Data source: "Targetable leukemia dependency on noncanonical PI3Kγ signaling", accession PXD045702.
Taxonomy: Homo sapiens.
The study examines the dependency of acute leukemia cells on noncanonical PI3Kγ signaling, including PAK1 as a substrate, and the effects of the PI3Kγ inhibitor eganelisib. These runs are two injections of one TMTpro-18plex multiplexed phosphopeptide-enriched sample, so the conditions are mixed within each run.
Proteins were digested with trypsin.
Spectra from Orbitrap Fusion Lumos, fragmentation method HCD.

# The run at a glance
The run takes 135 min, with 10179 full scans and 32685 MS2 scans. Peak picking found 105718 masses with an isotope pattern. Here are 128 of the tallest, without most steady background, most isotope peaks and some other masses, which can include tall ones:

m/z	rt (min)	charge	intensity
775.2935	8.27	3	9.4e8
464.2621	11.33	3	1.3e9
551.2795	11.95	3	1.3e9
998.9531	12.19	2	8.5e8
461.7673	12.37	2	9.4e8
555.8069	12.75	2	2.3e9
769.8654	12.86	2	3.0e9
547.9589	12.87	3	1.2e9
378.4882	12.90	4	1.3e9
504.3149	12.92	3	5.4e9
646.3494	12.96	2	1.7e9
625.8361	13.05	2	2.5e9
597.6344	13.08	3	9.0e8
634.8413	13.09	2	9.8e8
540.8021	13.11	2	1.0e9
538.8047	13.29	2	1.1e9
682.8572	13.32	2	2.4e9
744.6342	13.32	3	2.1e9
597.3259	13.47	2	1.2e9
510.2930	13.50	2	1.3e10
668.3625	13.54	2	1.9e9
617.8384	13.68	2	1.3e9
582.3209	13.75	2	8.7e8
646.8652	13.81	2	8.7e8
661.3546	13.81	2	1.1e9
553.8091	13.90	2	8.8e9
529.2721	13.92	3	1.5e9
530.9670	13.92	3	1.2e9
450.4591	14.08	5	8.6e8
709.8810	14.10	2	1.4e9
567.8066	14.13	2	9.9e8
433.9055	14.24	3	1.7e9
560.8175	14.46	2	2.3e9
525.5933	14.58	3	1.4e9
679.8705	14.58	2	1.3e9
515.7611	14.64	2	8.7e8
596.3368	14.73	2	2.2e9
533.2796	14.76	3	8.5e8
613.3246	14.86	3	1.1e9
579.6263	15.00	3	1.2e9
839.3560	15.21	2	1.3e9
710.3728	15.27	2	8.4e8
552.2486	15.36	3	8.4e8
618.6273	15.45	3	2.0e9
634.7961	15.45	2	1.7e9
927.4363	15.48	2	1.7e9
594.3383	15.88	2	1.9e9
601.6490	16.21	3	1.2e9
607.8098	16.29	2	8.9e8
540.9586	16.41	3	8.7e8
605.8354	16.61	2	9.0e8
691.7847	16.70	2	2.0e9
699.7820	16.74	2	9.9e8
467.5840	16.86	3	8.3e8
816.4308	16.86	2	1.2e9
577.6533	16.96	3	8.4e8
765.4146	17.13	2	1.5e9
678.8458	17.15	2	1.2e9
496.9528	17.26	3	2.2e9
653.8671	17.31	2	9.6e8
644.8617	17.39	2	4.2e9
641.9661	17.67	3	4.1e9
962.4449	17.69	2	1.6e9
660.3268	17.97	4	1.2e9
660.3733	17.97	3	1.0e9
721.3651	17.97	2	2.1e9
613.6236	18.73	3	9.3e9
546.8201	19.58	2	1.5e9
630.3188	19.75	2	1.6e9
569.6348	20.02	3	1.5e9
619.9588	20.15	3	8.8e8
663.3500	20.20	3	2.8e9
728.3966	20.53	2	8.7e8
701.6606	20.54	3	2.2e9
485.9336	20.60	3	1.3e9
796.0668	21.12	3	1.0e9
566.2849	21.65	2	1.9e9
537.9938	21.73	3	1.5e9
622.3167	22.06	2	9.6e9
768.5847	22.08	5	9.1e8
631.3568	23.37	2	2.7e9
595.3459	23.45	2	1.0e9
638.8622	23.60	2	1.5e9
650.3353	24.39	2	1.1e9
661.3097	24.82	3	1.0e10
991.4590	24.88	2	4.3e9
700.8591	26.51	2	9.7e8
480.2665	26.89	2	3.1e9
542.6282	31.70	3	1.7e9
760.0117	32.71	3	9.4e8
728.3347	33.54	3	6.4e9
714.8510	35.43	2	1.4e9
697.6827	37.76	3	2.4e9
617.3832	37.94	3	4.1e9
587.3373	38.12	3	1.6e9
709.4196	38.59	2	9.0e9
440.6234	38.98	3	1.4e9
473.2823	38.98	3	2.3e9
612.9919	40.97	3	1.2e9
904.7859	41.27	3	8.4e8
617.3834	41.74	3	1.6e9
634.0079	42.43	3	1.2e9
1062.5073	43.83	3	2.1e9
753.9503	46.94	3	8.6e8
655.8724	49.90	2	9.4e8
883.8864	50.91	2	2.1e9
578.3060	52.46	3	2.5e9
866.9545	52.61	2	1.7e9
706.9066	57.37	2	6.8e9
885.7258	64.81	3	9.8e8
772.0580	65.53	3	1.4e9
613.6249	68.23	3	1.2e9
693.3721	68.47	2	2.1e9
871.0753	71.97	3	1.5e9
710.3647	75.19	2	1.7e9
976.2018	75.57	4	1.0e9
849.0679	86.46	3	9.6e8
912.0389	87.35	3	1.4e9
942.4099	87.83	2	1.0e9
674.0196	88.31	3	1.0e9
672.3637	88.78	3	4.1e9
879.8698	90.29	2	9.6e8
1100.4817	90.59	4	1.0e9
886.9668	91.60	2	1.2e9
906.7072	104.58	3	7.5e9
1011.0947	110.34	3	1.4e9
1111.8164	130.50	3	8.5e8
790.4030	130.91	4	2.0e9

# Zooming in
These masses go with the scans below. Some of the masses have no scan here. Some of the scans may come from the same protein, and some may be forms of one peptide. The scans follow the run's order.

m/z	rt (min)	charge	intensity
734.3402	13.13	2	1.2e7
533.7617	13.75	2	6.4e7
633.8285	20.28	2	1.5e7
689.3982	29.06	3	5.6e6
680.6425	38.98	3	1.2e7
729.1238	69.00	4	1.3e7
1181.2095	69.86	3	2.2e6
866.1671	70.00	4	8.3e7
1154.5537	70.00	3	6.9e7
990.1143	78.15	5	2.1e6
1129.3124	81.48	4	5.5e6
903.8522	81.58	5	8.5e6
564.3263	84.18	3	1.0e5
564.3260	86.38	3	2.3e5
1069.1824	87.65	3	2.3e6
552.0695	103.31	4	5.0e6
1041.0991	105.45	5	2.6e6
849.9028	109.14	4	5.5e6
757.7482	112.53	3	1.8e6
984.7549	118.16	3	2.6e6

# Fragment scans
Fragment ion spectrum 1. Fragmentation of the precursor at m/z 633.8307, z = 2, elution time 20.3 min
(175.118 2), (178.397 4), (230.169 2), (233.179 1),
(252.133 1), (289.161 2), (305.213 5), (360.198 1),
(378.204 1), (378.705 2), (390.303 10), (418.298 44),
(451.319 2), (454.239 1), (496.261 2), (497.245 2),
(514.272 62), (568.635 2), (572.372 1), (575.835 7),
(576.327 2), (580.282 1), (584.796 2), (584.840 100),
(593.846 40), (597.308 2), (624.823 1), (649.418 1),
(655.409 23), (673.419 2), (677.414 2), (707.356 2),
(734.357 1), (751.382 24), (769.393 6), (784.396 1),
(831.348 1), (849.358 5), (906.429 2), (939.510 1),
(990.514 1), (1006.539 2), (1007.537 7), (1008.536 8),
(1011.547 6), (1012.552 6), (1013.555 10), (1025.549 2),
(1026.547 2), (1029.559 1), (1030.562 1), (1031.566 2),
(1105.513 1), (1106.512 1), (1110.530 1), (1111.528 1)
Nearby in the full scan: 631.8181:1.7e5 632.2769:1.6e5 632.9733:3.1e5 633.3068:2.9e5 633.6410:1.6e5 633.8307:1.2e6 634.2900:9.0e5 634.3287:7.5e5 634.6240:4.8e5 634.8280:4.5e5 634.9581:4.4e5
Proposed sequence: (tmtpro)-IPGT(ph)PGAGGR (very high)
Protein: Transcription initiation factor TFIID subunit 12 (TAF12, Q16514)
What each peak is:
* 584.840 = parent-H3PO4^2
* 514.272 = y6
* 418.298 = b1
* 751.382 = y9-H3PO4
* 655.409 = b4-H3PO4
* 390.303 = a1
* 849.358 = y9
* 305.213 = cleaved tag
* 175.118 = y1
* 289.161 = y3
* 597.308 = y7-H3PO4
* 497.245 = y6-NH3
* 572.372 = b3
* 360.198 = y4
* 831.348 = y9-H2O
* 624.823 = parent-H2O^2

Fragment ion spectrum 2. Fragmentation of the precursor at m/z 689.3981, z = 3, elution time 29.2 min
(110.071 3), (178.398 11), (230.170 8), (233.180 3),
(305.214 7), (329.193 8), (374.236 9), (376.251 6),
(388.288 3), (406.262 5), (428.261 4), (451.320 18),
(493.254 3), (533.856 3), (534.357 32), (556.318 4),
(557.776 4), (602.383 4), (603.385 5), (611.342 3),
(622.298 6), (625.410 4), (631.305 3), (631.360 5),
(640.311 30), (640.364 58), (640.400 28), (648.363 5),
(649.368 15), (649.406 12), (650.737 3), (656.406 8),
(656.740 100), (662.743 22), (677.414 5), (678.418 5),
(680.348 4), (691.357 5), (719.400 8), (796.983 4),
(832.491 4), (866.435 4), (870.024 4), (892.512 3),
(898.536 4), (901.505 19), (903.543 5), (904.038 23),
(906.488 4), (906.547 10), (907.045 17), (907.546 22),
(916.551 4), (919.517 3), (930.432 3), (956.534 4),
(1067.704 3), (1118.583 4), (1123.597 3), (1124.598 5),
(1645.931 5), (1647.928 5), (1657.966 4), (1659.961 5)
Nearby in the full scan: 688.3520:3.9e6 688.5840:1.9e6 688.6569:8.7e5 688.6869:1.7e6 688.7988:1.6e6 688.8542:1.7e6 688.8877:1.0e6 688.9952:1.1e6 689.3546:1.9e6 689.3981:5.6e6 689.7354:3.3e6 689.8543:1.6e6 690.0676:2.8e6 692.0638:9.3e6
Proposed sequence: (tmtpro)-AGGSAALS(ph)PSK(tmtpro)K(tmtpro) (very high)
Protein: Histone H1.10 (H1-10, Q92522)
What each peak is:
* 656.740 = parent-H3PO4^3
* 534.357 = y4^2
* 901.505 = b8-H3PO4
* 451.320 = y1
* 719.400 = b6
* 305.214 = cleaved tag
* 376.251 = b1
* 648.363 = b5
* 796.983 = y11-H3PO4^2
* 832.491 = b7
* 625.410 = y6-H3PO4^2
* 1067.704 = y4

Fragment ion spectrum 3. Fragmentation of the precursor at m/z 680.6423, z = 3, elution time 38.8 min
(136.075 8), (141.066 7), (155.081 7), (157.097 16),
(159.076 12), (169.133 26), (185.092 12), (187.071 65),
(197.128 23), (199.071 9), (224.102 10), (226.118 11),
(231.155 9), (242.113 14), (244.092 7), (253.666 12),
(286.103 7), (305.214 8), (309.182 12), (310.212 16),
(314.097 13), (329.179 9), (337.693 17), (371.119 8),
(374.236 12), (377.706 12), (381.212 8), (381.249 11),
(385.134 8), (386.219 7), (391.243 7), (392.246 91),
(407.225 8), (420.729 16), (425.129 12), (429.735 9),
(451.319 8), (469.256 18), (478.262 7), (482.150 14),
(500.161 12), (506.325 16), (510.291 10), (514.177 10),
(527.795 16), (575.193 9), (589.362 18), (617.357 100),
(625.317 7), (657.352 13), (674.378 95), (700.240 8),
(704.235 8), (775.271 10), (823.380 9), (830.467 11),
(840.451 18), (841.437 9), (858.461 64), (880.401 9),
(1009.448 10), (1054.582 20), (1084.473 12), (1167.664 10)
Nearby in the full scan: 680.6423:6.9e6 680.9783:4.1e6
Proposed sequence: (tmtpro)-SPQGPSPVLAEDS(ph)EGEG (very high)
Protein: Cell cycle checkpoint control protein RAD9A (RAD9A, Q99638)
What each peak is:
* 617.357 = b3
* 674.378 = b4
* 392.246 = b1
* 187.071 = y2-H2O
* 858.461 = b6
* 169.133 = internal-PV-CO
* 197.128 = internal-PV
* 1054.582 = b8
* 589.362 = a3
* 840.451 = b6-H2O
* 157.097 = internal-PS-CO
* 310.212 = internal-PVL
* 242.113 = internal-GPS
* 657.352 = b4-NH3
* 185.092 = internal-PS
* 1084.473 = y11-H3PO4
* 830.467 = a6
* 226.118 = internal-PQ
* 381.249 = internal-PVLA
* 510.291 = internal-PVLAE
* 775.271 = y8-H3PO4
* 224.102 = internal-GPS-H2O
* 1167.664 = b9
* 841.437 = b6-NH3
* 575.193 = y6-H3PO4
* 704.235 = y7-H3PO4
* 305.214 = cleaved tag
* 381.212 = internal-PSPV
* 244.092 = y3-H2O
* 155.081 = internal-GP
* 625.317 = internal-PVLAED

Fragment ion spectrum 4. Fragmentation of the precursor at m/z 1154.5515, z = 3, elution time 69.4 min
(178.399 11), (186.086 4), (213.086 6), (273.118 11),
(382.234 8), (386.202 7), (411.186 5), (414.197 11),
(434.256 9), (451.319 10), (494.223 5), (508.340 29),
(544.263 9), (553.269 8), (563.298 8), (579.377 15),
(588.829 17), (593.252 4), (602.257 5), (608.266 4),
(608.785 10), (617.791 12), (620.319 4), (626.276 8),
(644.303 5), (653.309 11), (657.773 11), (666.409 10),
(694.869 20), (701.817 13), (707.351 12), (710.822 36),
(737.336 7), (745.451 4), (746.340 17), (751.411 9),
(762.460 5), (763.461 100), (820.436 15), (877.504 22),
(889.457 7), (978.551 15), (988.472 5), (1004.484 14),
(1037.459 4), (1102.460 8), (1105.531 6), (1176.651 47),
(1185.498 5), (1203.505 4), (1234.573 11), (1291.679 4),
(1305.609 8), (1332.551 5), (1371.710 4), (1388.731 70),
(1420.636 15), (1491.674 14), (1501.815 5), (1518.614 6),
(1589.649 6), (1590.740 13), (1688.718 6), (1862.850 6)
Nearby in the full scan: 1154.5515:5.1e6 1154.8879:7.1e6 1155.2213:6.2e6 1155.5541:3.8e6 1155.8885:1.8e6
Proposed sequence: (tmtpro)-EEGSLS(ph)DTEADAVSGQLPDPTTNPSAGK(tmtpro) (very high)
Protein: Leucine-rich repeat-containing protein 47 (LRRC47, Q8N1G4)
What each peak is:
* 763.461 = y5
* 1388.731 = y11
* 1176.651 = y9
* 508.340 = y2
* 877.504 = y6
* 694.869 = y11^2
* 588.829 = y9^2
* 978.551 = y7
* 1420.636 = b11-H3PO4
* 579.377 = y3
* 820.436 = b5
* 1491.674 = b12-H3PO4
* 1004.484 = b7-H3PO4
* 1590.740 = b13-H3PO4
* 707.351 = b4
* 414.197 = internal-PTTN
* 273.118 = internal-SGQ
* 1234.573 = b9-H3PO4
* 666.409 = y4
* 451.319 = y1
* 751.411 = y12^2
* 434.256 = b1
* 626.276 = internal-PDPTTN
* 382.234 = y5^2
* 563.298 = b2
* 1102.460 = b7
* 1305.609 = b10-H3PO4
* 386.202 = internal-SGQL
* 889.457 = b6-H3PO4
* 1688.718 = b13
* 1518.614 = b11
* 1105.531 = b8-H3PO4
* 1862.850 = b16-H3PO4
* 213.086 = internal-PD
* 1589.649 = b12
* 1332.551 = b9
* 1185.498 = b8-H2O
* 1501.815 = y12
* 411.186 = internal-PDPT
* 1371.710 = y11-NH3
* 620.319 = b3
* 1291.679 = y10
* 186.086 = internal-GQ
* 1203.505 = b8
* 745.451 = y5-H2O

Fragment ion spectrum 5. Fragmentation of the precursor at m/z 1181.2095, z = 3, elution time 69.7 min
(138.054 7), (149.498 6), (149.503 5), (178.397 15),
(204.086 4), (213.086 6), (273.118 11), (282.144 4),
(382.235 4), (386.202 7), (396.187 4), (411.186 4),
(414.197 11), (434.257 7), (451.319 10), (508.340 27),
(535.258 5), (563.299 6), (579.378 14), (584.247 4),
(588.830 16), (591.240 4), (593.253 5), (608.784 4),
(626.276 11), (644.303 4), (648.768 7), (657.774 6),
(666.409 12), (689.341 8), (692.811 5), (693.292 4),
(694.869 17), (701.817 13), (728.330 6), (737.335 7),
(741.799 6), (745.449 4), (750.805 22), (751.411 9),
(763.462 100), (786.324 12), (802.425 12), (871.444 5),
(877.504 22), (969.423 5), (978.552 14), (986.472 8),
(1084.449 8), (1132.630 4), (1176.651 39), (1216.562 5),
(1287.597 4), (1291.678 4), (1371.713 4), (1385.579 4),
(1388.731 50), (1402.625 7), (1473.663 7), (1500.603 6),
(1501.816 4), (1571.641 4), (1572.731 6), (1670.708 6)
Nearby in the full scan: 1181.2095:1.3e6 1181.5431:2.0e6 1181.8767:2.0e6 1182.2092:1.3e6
Compared with scan 4, the neutral mass is about 79.97 Da heavier. The peaks in common include that scan's y7, y9, y9^2, y10, y11, y11^2, y12 and y12^2.
Proposed sequence: (tmtpro)-EEGS(ph)LS(ph)DTEADAVSGQLPDPTTNPSAGK(tmtpro) (high)
Protein: Leucine-rich repeat-containing protein 47 (LRRC47, Q8N1G4)
What each peak is:
* 763.462 = y5
* 1388.731 = y11
* 1176.651 = y9
* 508.340 = y2
* 877.504 = y6
* 694.869 = y11^2
* 588.830 = y9^2
* 579.378 = y3
* 978.552 = y7
* 802.425 = b5-H3PO4
* 666.409 = y4
* 626.276 = internal-PDPTTN
* 273.118 = internal-SGQ
* 414.197 = internal-PTTN
* 451.319 = y1
* 751.411 = y12^2
* 689.341 = b4-H3PO4
* 1084.449 = b7-H3PO4
* 386.202 = internal-SGQL
* 434.257 = b1
* 1500.603 = b11-H3PO4
* 1670.708 = b13-H3PO4
* 213.086 = internal-PD
* 563.299 = b2
* 969.423 = b6-H3PO4
* 1571.641 = b12-H3PO4
* 382.235 = y5^2
* 745.449 = y5-H2O
* 411.186 = internal-PDPT
* 1501.816 = y12
* 1371.713 = y11-NH3
* 1385.579 = b10-H3PO4
* 1291.678 = y10

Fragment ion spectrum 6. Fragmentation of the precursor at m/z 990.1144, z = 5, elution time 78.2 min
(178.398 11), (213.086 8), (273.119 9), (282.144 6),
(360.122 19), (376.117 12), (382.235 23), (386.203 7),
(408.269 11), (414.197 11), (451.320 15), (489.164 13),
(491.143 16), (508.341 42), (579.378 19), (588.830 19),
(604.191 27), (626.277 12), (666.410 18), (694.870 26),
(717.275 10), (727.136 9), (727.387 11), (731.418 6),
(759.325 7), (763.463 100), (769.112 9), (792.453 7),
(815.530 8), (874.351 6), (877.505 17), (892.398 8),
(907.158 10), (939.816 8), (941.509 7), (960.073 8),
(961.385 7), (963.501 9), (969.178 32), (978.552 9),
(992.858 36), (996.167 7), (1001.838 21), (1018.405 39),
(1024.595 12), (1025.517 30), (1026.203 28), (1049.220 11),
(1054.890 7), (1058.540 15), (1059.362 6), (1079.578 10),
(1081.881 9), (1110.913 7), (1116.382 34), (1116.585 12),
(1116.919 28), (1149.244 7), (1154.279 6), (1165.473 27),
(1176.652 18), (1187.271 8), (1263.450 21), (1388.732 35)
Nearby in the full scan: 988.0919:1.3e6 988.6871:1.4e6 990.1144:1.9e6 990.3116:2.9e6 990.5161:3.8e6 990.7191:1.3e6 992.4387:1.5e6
Proposed sequence: (tmtpro)-K(tmtpro)YTLENK(tmtpro)EEGSLS(ph)DTEADAVSGQLPDPTTNPSAGK(tmtpro) (very low); or (tmtpro)-K(tmtpro)YTLENK(tmtpro)EEGS(ph)LSDTEADAVSGQLPDPTTNPSAGK(tmtpro) (very low); or (tmtpro)-K(tmtpro)YTLENK(tmtpro)EEGSLSDTEADAVS(ph)GQLPDPTTNPSAGK(tmtpro) (very low); or (tmtpro)-K(tmtpro)YTLENK(tmtpro)EEGSLSDT(ph)EADAVSGQLPDPTTNPSAGK(tmtpro) (very low)
The fragments leave the site open.
Protein: Leucine-rich repeat-containing protein 47 (LRRC47, Q8N1G4)
What each peak is under the best match:
* 763.463 = y5
* 508.341 = y2
* 1388.732 = y11
* 1025.517 = b19^3
* 694.870 = y11^2
* 382.235 = y5^2
* 1001.838 = b18^3
* 588.830 = y9^2
* 579.378 = y3
* 1176.652 = y9
* 666.410 = y4
* 877.505 = y6
* 451.320 = y1
* 1058.540 = b20^3
* 626.277 = internal-PDPTTN
* 1024.595 = b9^2
* 414.197 = internal-PTTN
* 273.119 = internal-SGQ
* 769.112 = b12^3
* 978.552 = y7
* 963.501 = b17^3
* 213.086 = internal-PD
* 939.816 = b16^3
* 960.073 = b8^2
* 386.203 = internal-SGQL
* 1149.244 = b23^3
* 731.418 = b11^3

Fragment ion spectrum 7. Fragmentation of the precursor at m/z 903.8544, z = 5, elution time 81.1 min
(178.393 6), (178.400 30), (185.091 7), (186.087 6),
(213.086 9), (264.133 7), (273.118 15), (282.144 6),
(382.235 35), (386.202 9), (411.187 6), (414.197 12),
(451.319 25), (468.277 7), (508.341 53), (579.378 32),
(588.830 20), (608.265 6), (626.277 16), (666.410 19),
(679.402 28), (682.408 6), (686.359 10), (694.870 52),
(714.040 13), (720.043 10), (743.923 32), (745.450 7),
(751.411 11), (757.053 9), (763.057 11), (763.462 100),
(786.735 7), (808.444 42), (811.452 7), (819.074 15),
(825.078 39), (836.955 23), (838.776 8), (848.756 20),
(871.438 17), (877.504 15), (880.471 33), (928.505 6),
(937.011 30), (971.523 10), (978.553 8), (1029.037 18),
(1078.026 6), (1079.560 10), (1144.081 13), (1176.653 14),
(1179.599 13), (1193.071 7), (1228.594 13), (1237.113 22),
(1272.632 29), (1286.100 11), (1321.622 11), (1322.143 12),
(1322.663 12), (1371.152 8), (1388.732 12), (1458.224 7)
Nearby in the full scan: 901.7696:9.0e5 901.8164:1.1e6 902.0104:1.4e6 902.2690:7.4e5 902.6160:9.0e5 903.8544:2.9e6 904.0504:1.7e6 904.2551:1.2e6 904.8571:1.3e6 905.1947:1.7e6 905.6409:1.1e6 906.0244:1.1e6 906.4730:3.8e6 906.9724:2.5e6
Proposed sequence: (tmtpro)-YTLENK(tmtpro)EEGS(ph)LSDTEADAVSGQLPDPTTNPSAGK(tmtpro) at M+1 (low); or (tmtpro)-YTLENK(tmtpro)EEGSLS(ph)DTEADAVSGQLPDPTTNPSAGK(tmtpro) at M+1 (very low)
The fragments leave the site open.
Protein: Leucine-rich repeat-containing protein 47 (LRRC47, Q8N1G4)
What each peak is under the best match:
* 763.462 = y5
* 508.341 = y2
* 694.870 = y11^2
* 808.444 = b8^2
* 382.235 = y5^2
* 579.378 = y3
* 743.923 = b7^2
* 1272.632 = b18-H3PO4^2
* 679.402 = b6^2
* 451.319 = y1
* 836.955 = b9^2
* 1237.113 = b17-H3PO4^2
* 588.830 = y9^2
* 666.410 = y4
* 1029.037 = b13-H3PO4^2
* 626.277 = internal-PDPTTN
* 273.118 = internal-SGQ
* 877.504 = y6
* 1176.653 = y9
* 1144.081 = b15-H3PO4^2
* 1179.599 = b16-H3PO4^2
* 1228.594 = b16^2
* 1388.732 = y11
* 414.197 = internal-PTTN
* 751.411 = y12^2
* 1321.622 = b18^2
* 1286.100 = b17^2
* 686.359 = y11-NH3^2
* 971.523 = b12-H3PO4^2
* 1079.560 = b14-H3PO4^2
* 213.086 = internal-PD
* 386.202 = internal-SGQL
* 978.553 = y7
* 1371.152 = b19^2
* 1458.224 = b22-H3PO4^2
* 811.452 = b4
* 1193.071 = b15^2
* 468.277 = b1
* 745.450 = y5-H2O
* 185.091 = internal-PS
* 1078.026 = b13^2
* 682.408 = b3
* 186.087 = internal-GQ
* 411.187 = internal-PDPT

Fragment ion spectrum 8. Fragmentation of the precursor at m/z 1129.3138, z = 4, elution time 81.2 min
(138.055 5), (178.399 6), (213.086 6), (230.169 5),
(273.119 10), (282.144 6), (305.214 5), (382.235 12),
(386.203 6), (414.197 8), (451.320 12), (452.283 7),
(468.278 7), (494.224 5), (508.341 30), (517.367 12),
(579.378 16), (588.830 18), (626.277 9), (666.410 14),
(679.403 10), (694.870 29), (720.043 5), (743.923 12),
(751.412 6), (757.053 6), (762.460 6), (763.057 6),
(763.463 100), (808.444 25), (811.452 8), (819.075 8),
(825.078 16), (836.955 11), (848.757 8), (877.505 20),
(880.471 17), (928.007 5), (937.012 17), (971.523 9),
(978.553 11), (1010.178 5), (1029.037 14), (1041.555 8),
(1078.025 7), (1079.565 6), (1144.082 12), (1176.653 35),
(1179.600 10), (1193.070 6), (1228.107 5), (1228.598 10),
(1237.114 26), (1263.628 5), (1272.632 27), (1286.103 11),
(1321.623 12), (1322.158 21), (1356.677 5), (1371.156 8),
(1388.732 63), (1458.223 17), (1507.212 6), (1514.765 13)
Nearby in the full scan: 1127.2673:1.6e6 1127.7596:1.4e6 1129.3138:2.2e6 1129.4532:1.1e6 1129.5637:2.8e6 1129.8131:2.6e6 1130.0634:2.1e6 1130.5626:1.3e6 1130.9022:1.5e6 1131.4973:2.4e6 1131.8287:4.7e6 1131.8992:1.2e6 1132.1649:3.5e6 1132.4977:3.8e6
Against scan 5, the neutral mass is about 972.62 Da heavier. The peaks in common include that scan's y5^2, y6, y7, y9, y9^2, y11, y11^2 and y12^2.
Proposed sequence: (tmtpro)-YTLENK(tmtpro)EEGS(ph)LSDTEADAVSGQLPDPTTNPSAGK(tmtpro) (high); or (tmtpro)-YTLENK(tmtpro)EEGSLS(ph)DTEADAVSGQLPDPTTNPSAGK(tmtpro) (very low)
The fragments leave the site open.
Protein: Leucine-rich repeat-containing protein 47 (LRRC47, Q8N1G4)
What each peak is under the best match:
* 763.463 = y5
* 1388.732 = y11
* 1176.653 = y9
* 508.341 = y2
* 694.870 = y11^2
* 1272.632 = b18-H3PO4^2
* 1237.114 = b17-H3PO4^2
* 808.444 = b8^2
* 1322.158 = b19-H3PO4^2
* 877.505 = y6
* 588.830 = y9^2
* 1458.223 = b22-H3PO4^2
* 579.378 = y3
* 1029.037 = b13-H3PO4^2
* 666.410 = y4
* 1514.765 = b23-H3PO4^2
* 1144.082 = b15-H3PO4^2
* 382.235 = y5^2
* 743.923 = b7^2
* 451.320 = y1
* 1321.623 = b18^2
* 1286.103 = b17^2
* 978.553 = y7
* 836.955 = b9^2
* 679.403 = b6^2
* 1228.598 = b16^2
* 273.119 = internal-SGQ
* 1179.600 = b16-H3PO4^2
* 626.277 = internal-PDPTTN
* 971.523 = b12-H3PO4^2
* 414.197 = internal-PTTN
* 811.452 = b4
* 1371.156 = b19^2
* 468.278 = b1
* 1078.025 = b13^2
* 751.412 = y12^2
* 1193.070 = b15^2
* 213.086 = internal-PD
* 386.203 = internal-SGQL
* 1507.212 = b22^2
* 1079.565 = b14-H3PO4^2
* 928.007 = b11-H3PO4^2
* 305.214 = cleaved tag

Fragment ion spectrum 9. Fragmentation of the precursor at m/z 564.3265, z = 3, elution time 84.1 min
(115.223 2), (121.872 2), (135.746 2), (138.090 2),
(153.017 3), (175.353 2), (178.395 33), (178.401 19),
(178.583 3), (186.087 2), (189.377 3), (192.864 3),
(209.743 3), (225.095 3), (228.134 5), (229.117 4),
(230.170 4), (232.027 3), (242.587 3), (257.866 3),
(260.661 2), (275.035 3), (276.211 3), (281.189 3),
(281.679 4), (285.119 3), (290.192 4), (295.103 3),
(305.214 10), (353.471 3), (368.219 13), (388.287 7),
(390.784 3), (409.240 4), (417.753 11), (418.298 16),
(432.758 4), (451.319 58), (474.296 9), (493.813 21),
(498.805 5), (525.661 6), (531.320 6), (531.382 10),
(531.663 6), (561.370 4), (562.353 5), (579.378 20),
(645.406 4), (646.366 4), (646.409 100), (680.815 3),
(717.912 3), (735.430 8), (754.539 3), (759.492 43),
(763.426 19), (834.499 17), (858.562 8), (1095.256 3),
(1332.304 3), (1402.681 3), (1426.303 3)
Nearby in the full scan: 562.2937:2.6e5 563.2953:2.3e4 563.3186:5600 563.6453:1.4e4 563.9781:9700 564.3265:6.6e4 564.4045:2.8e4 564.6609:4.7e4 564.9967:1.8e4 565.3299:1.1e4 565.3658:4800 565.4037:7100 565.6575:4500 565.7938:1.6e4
Proposed sequence: (tmtpro)-LIDIVS(ph)SQK(tmtpro) (low); or (tmtpro)-LIDIVSS(ph)QK(tmtpro) (low)
The fragments leave the site open.
Protein: Serine/threonine-protein kinase Chk1 (CHEK1, O14757)
What each peak is under the best match:
* 646.409 = b3
* 451.319 = y1
* 759.492 = b4
* 579.378 = y2
* 834.499 = y5-H3PO4
* 418.298 = b1
* 368.219 = y4-H3PO4^2
* 417.753 = y5-H3PO4^2
* 531.382 = b2
* 305.214 = cleaved tag
* 474.296 = y6-H3PO4^2
* 735.430 = y4-H3PO4
* 858.562 = b5
* 531.663 = parent-H3PO4^3
* 562.353 = y2-NH3
* 561.370 = y2-H2O
* 229.117 = internal-ID
* 281.679 = y2-NH3^2
* 290.192 = y2^2

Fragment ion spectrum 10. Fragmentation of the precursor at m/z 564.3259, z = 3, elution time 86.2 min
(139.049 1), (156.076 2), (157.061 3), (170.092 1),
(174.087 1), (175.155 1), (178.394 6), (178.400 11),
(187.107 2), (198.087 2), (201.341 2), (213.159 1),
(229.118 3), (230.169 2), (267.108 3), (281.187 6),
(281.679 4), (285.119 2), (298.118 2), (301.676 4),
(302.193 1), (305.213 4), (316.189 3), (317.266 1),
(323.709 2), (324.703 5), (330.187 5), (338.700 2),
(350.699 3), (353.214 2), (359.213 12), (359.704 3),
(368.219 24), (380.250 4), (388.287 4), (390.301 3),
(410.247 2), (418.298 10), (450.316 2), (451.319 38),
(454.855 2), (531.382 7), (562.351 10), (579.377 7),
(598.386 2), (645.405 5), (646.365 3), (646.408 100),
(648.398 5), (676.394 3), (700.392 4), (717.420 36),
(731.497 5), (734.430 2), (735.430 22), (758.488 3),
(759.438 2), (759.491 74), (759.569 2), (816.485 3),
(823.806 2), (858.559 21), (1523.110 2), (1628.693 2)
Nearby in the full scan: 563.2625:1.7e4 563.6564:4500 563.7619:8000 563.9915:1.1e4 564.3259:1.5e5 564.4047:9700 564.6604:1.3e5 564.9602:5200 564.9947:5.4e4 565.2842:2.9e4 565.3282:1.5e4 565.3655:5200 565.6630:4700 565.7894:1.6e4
Proposed sequence: (tmtpro)-LIDIVSS(ph)QK(tmtpro) (very high)
Protein: Serine/threonine-protein kinase Chk1 (CHEK1, O14757)
What each peak is:
* 646.408 = b3
* 759.491 = b4
* 451.319 = y1
* 368.219 = y4-H3PO4^2
* 735.430 = y4-H3PO4
* 858.559 = b5
* 562.351 = y2-NH3
* 418.298 = b1
* 531.382 = b2
* 579.377 = y2
* 648.398 = y3-H3PO4
* 324.703 = y3-H3PO4^2
* 731.497 = a4
* 281.679 = y2-NH3^2
* 305.213 = cleaved tag
* 229.118 = internal-ID
* 390.301 = a1
* 187.107 = internal-VS
* 213.159 = internal-IV

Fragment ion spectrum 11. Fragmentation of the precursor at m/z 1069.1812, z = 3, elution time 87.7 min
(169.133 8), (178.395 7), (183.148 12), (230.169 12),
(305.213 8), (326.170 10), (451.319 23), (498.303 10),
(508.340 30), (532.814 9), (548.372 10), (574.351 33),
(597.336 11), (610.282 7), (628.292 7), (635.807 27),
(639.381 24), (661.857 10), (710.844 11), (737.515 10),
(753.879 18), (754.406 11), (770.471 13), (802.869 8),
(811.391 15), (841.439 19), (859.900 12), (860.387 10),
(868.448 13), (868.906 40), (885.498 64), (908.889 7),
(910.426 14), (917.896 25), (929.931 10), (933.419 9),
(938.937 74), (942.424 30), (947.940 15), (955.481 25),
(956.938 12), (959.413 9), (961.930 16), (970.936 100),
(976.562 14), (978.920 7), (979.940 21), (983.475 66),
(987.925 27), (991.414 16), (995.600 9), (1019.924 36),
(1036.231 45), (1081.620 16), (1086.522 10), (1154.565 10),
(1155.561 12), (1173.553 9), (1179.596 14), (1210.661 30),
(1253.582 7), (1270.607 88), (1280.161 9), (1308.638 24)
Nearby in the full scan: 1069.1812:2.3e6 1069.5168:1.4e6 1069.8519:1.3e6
Proposed sequence: (tmtpro)-SLS(ph)PVDPVEPISNSEPSMNSDMGK(tmtpro) (high)
Protein: Vezatin (VEZT, Q9HBM0)
What each peak is:
* 1270.607 = y9
* 983.475 = b6
* 885.498 = b6-H3PO4
* 574.351 = b3-H3PO4
* 1210.661 = b9-H3PO4
* 508.340 = y2
* 635.807 = y9^2
* 955.481 = y6
* 1308.638 = b9
* 639.381 = y3
* 451.319 = y1
* 841.439 = y5
* 1081.620 = b8-H3PO4
* 1179.596 = b8
* 868.448 = b5
* 770.471 = b5-H3PO4
* 754.406 = y4
* 326.170 = internal-PVE
* 1086.522 = y7
* 1173.553 = y8
* 305.213 = cleaved tag
* 1253.582 = y9-NH3
* 628.292 = internal-PISNSE

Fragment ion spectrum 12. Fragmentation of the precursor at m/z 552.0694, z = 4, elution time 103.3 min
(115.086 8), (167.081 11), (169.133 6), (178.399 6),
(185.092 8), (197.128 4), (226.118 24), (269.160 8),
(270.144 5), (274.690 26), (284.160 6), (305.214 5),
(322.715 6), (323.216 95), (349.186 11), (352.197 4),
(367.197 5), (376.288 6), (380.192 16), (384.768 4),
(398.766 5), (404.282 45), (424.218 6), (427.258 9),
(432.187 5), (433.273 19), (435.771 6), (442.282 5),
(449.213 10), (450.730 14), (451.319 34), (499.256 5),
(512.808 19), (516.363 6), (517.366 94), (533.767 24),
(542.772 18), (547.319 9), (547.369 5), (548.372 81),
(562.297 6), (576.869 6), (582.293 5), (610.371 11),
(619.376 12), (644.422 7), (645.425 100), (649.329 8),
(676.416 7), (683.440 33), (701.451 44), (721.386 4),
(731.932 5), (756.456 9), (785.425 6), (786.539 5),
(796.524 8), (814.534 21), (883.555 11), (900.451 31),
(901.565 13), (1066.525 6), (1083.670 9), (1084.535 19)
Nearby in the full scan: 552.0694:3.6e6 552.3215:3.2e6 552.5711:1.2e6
Proposed sequence: (tmtpro)-VLPSISLS(ph)PGPQPPK(tmtpro) (very high)
Protein: Cell cycle checkpoint control protein RAD9A (RAD9A, Q99638)
What each peak is:
* 645.425 = y3
* 323.216 = y3^2
* 517.366 = b2
* 548.372 = y2
* 404.282 = b1
* 701.451 = b4
* 451.319 = y1
* 683.440 = b4-H2O
* 274.690 = y2^2
* 226.118 = internal-PQ
* 814.534 = b5
* 512.808 = y7^2
* 380.192 = internal-PGPQ
* 901.565 = b6
* 883.555 = b6-H2O
* 167.081 = internal-PS-H2O
* 1083.670 = b8-H3PO4
* 427.258 = y5-NH3^2
* 547.319 = y8-H3PO4^2
* 756.456 = y4-NH3
* 796.524 = b5-H2O
* 185.092 = internal-PS
* 376.288 = a1
* 435.771 = y5^2
* 786.539 = a5
* 305.214 = cleaved tag

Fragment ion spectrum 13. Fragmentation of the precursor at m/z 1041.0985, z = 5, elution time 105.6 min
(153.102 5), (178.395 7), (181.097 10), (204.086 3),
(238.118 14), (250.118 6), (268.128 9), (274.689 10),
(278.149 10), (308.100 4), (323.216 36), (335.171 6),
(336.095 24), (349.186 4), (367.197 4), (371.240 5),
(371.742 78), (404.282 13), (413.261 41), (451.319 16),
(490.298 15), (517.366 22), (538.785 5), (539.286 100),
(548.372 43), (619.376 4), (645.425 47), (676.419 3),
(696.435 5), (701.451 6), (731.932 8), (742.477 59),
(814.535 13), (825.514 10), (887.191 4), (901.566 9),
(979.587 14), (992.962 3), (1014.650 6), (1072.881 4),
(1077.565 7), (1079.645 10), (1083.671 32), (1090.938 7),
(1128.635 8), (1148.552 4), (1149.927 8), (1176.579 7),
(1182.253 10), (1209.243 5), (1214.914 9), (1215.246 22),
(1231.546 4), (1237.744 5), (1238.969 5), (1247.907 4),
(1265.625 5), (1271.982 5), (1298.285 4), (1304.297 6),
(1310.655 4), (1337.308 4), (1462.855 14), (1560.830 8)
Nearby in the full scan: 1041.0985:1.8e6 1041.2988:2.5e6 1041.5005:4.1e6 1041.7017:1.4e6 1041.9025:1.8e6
Proposed sequence: (tmtpro)-VLPSISLS(ph)PGPQPPK(tmtpro)S(ph)PGPHS(ph)EEEDEAEPSTVPGT(ph)PPPK(tmtpro) (low); or (tmtpro)-VLPSISLS(ph)PGPQPPK(tmtpro)S(ph)PGPHSEEEDEAEPS(ph)TVPGT(ph)PPPK(tmtpro) (low); or (tmtpro)-VLPSISLS(ph)PGPQPPK(tmtpro)S(ph)PGPHSEEEDEAEPST(ph)VPGT(ph)PPPK(tmtpro) (very low)
The fragments leave the site open.
Protein: Cell cycle checkpoint control protein RAD9A (RAD9A, Q99638)
What each peak is under the best match:
* 539.286 = y7^2
* 371.742 = y4^2
* 742.477 = y4
* 645.425 = y3
* 548.372 = y2
* 413.261 = y5-H3PO4^2
* 323.216 = y3^2
* 1083.671 = b8-H3PO4
* 336.095 = internal-PGT(ph)
* 517.366 = b2
* 451.319 = y1
* 490.298 = y7-H3PO4^2
* 1462.855 = b12-H3PO4
* 979.587 = y7-H3PO4
* 814.535 = b5
* 404.282 = b1
* 825.514 = y5-H3PO4
* 274.689 = y2^2
* 901.566 = b6
* 1560.830 = b12
* 1128.635 = b16-H3PO4^2
* 1077.565 = y7
* 701.451 = b4
* 1014.650 = b7
* 1237.744 = b10-H3PO4

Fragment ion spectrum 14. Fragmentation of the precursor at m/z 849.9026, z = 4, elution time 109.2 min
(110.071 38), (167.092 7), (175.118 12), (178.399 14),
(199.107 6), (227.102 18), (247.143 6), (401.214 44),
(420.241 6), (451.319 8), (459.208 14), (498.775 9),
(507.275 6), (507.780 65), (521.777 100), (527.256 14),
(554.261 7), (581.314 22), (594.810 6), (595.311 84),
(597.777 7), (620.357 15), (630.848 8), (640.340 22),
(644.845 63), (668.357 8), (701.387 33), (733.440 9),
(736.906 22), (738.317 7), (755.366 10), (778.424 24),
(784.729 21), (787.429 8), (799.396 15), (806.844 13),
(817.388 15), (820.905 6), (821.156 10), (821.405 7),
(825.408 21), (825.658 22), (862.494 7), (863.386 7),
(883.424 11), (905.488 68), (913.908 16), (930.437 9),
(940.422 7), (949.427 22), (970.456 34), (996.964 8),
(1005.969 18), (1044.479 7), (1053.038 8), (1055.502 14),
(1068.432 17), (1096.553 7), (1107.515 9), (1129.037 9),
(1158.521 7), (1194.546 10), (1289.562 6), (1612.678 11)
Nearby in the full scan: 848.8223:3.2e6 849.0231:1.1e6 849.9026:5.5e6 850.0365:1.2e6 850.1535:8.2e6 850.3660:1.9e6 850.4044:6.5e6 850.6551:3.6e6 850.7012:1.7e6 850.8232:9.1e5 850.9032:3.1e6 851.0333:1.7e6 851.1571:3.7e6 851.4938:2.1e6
Proposed sequence: (tmtpro)-DSLLDGHFVLATLSDTDSHSQDLGS(ph)PER (very high)
Protein: Cell cycle checkpoint control protein RAD9A (RAD9A, Q99638)
What each peak is:
* 521.777 = b7^2
* 595.311 = b8^2
* 905.488 = b6
* 644.845 = b9^2
* 401.214 = y3
* 110.071 = imm H
* 970.456 = y9-H3PO4
* 701.387 = b10^2
* 778.424 = b12-H2O^2
* 825.658 = parent-H3PO4^4 13C
* 949.427 = y18-H3PO4^2
* 736.906 = b11^2
* 640.340 = y6-H3PO4
* 825.408 = parent-H3PO4^4
* 1005.969 = y19-H3PO4^2
* 227.102 = internal-PE
* 1068.432 = y9
* 913.908 = y17-H3PO4^2
* 620.357 = b3
* 527.256 = y5-H3PO4
* 1055.502 = y20-H3PO4^2
* 806.844 = y15-H3PO4^2
* 175.118 = y1
* 1612.678 = y15-H3PO4
* 883.424 = y8-H3PO4
* 755.366 = y7-H3PO4
* 1194.546 = y11-H3PO4
* 1129.037 = y21-H3PO4^2
* 733.440 = b4
* 1107.515 = y10-H3PO4
* 1053.038 = b17^2
* 787.429 = b12^2
* 597.777 = y11-H3PO4^2
* 738.317 = y6
* 1096.553 = b18^2
* 554.261 = y10-H3PO4^2
* 863.386 = y16-H3PO4^2
* 420.241 = b1
* 507.275 = b2
* 247.143 = internal-FV
* 199.107 = internal-PE-CO

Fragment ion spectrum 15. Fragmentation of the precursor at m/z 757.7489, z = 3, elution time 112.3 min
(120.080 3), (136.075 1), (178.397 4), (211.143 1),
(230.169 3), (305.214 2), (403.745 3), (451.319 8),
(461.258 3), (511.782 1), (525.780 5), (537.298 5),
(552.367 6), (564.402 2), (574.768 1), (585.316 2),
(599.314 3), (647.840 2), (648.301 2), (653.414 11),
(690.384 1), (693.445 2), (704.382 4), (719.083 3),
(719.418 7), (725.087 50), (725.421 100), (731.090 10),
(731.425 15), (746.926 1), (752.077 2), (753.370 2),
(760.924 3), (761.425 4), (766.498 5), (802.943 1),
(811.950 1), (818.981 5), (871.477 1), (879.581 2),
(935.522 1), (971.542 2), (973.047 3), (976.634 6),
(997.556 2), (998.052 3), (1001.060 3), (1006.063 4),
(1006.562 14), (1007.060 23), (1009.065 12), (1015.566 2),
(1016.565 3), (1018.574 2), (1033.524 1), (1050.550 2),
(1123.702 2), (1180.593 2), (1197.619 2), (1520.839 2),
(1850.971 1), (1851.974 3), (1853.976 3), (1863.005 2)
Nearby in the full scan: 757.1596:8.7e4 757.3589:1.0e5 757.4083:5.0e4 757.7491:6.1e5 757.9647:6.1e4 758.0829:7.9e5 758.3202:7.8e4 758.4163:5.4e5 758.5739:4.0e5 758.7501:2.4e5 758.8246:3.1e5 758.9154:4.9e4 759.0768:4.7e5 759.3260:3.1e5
Proposed sequence: (tmtpro)-YS(ph)LRDEFPLLTTK(tmtpro) (very high)
Protein: Thymidylate synthase (TYMS, P04818)
What each peak is:
* 725.421 = parent-H3PO4^3 13C
* 725.087 = parent-H3PO4^3
* 653.414 = y3
* 451.319 = y1
* 976.634 = y6
* 552.367 = y2
* 818.981 = y11^2
* 766.498 = y4
* 525.780 = b6-H3PO4^2
* 537.298 = b2-H3PO4
* 704.382 = b9-H3PO4^2
* 761.425 = b10-H3PO4^2 13C
* 599.314 = b7-H3PO4^2
* 760.924 = b10-H3PO4^2
* 403.745 = b4-H3PO4^2
* 461.258 = b5-H3PO4^2
* 120.080 = imm F
* 1123.702 = y7
* 647.840 = b8-H3PO4^2
* 879.581 = y5
* 648.301 = b7^2
* 305.214 = cleaved tag
* 1520.839 = b10-H3PO4
* 1197.619 = b7-H3PO4
* 753.370 = b9^2
* 1050.550 = b6-H3PO4
* 752.077 = parent-NH3^3
* 136.075 = imm Y
* 574.768 = b6^2

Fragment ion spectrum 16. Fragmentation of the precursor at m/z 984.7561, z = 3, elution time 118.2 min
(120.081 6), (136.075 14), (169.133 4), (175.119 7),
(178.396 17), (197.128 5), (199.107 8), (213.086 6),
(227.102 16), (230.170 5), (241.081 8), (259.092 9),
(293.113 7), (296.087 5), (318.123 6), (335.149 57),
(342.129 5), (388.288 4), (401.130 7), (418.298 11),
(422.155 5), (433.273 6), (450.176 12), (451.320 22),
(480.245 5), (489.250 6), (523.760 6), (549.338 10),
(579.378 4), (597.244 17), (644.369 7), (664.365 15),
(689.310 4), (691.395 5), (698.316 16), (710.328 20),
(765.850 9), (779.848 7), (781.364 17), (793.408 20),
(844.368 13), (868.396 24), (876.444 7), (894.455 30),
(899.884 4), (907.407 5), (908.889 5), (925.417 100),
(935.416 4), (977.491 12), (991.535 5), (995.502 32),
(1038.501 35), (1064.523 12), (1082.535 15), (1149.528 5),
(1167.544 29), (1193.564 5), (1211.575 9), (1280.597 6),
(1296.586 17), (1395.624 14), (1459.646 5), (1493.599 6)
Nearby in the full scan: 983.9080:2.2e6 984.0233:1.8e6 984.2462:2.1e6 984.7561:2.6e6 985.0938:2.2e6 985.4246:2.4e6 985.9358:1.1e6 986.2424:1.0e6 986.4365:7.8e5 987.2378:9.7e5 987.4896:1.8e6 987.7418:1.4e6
Proposed sequence: (tmtpro)-LMDETTSES(ph)DYEEIGSALFDC(cam)R (very high)
Protein: PHD finger protein 11 (PHF11, Q9UIL8)
What each peak is:
* 925.417 = y8
* 335.149 = y2
* 1038.501 = y9
* 995.502 = b6
* 894.455 = b5
* 1167.544 = y10
* 868.396 = y7
* 793.408 = b4
* 710.328 = y5
* 597.244 = y4
* 781.364 = y6
* 1296.586 = y11
* 1082.535 = b7
* 664.365 = b3
* 136.075 = imm Y
* 1395.624 = b10-H3PO4
* 1064.523 = b7-H2O
* 977.491 = b6-H2O
* 450.176 = y3
* 418.298 = b1
* 549.338 = b2
* 1211.575 = b8
* 259.092 = internal-EE
* 241.081 = internal-EE-H2O
* 876.444 = b5-H2O
* 293.113 = internal-YE
* 175.119 = y1
* 1280.597 = b9-H3PO4
* 318.123 = y2-NH3
* 1493.599 = b10
* 120.081 = imm F
* 422.155 = internal-YEE
* 1149.528 = y10-H2O
* 1459.646 = y12
* 1193.564 = b8-H2O
* 907.407 = y8-H2O

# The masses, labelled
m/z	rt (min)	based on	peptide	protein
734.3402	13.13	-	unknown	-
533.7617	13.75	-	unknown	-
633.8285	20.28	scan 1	(tmtpro)-IPGT(ph)PGAGGR	TAF12
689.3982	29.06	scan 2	(tmtpro)-AGGSAALS(ph)PSK(tmtpro)K(tmtpro)	H1-10
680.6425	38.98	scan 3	(tmtpro)-SPQGPSPVLAEDS(ph)EGEG	RAD9A
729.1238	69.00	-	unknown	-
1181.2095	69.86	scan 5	(tmtpro)-EEGS(ph)LS(ph)DTEADAVSGQLPDPTTNPSAGK(tmtpro)	LRRC47
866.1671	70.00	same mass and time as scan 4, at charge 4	(tmtpro)-EEGSLS(ph)DTEADAVSGQLPDPTTNPSAGK(tmtpro)	LRRC47
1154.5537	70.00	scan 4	(tmtpro)-EEGSLS(ph)DTEADAVSGQLPDPTTNPSAGK(tmtpro)	LRRC47
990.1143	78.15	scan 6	(tmtpro)-K(tmtpro)YTLENK(tmtpro)EEGSLS(ph)DTEADAVSGQLPDPTTNPSAGK(tmtpro) (site uncertain)	LRRC47
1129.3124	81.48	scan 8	(tmtpro)-YTLENK(tmtpro)EEGS(ph)LSDTEADAVSGQLPDPTTNPSAGK(tmtpro) (site uncertain)	LRRC47
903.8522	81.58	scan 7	(tmtpro)-YTLENK(tmtpro)EEGS(ph)LSDTEADAVSGQLPDPTTNPSAGK(tmtpro) at M+1 (site uncertain)	LRRC47
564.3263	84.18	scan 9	(tmtpro)-LIDIVS(ph)SQK(tmtpro) (site uncertain)	CHEK1
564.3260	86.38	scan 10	(tmtpro)-LIDIVSS(ph)QK(tmtpro)	CHEK1
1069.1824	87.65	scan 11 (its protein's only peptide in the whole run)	(tmtpro)-SLS(ph)PVDPVEPISNSEPSMNSDMGK(tmtpro)	VEZT (rests on one peptide)
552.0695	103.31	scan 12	(tmtpro)-VLPSISLS(ph)PGPQPPK(tmtpro)	RAD9A
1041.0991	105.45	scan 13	(tmtpro)-VLPSISLS(ph)PGPQPPK(tmtpro)S(ph)PGPHS(ph)EEEDEAEPSTVPGT(ph)PPPK(tmtpro) (site uncertain)	RAD9A
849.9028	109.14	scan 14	(tmtpro)-DSLLDGHFVLATLSDTDSHSQDLGS(ph)PER	RAD9A
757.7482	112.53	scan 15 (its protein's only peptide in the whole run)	(tmtpro)-YS(ph)LRDEFPLLTTK(tmtpro)	TYMS (rests on one peptide)
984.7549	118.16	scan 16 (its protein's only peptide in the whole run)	(tmtpro)-LMDETTSES(ph)DYEEIGSALFDC(cam)R	PHF11 (rests on one peptide)

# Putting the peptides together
- Scans 3, 12, 13 and 14: 4 peptides of Cell cycle checkpoint control protein RAD9A (RAD9A, Q99638). These scans cover residues 253-280, 321-359 and 375-391 of its 391 residues.
- Scans 4, 5, 6, 7 and 8: 3 peptides of Leucine-rich repeat-containing protein 47 (LRRC47, Q8N1G4). These scans cover residues 508-542 of its 583 residues.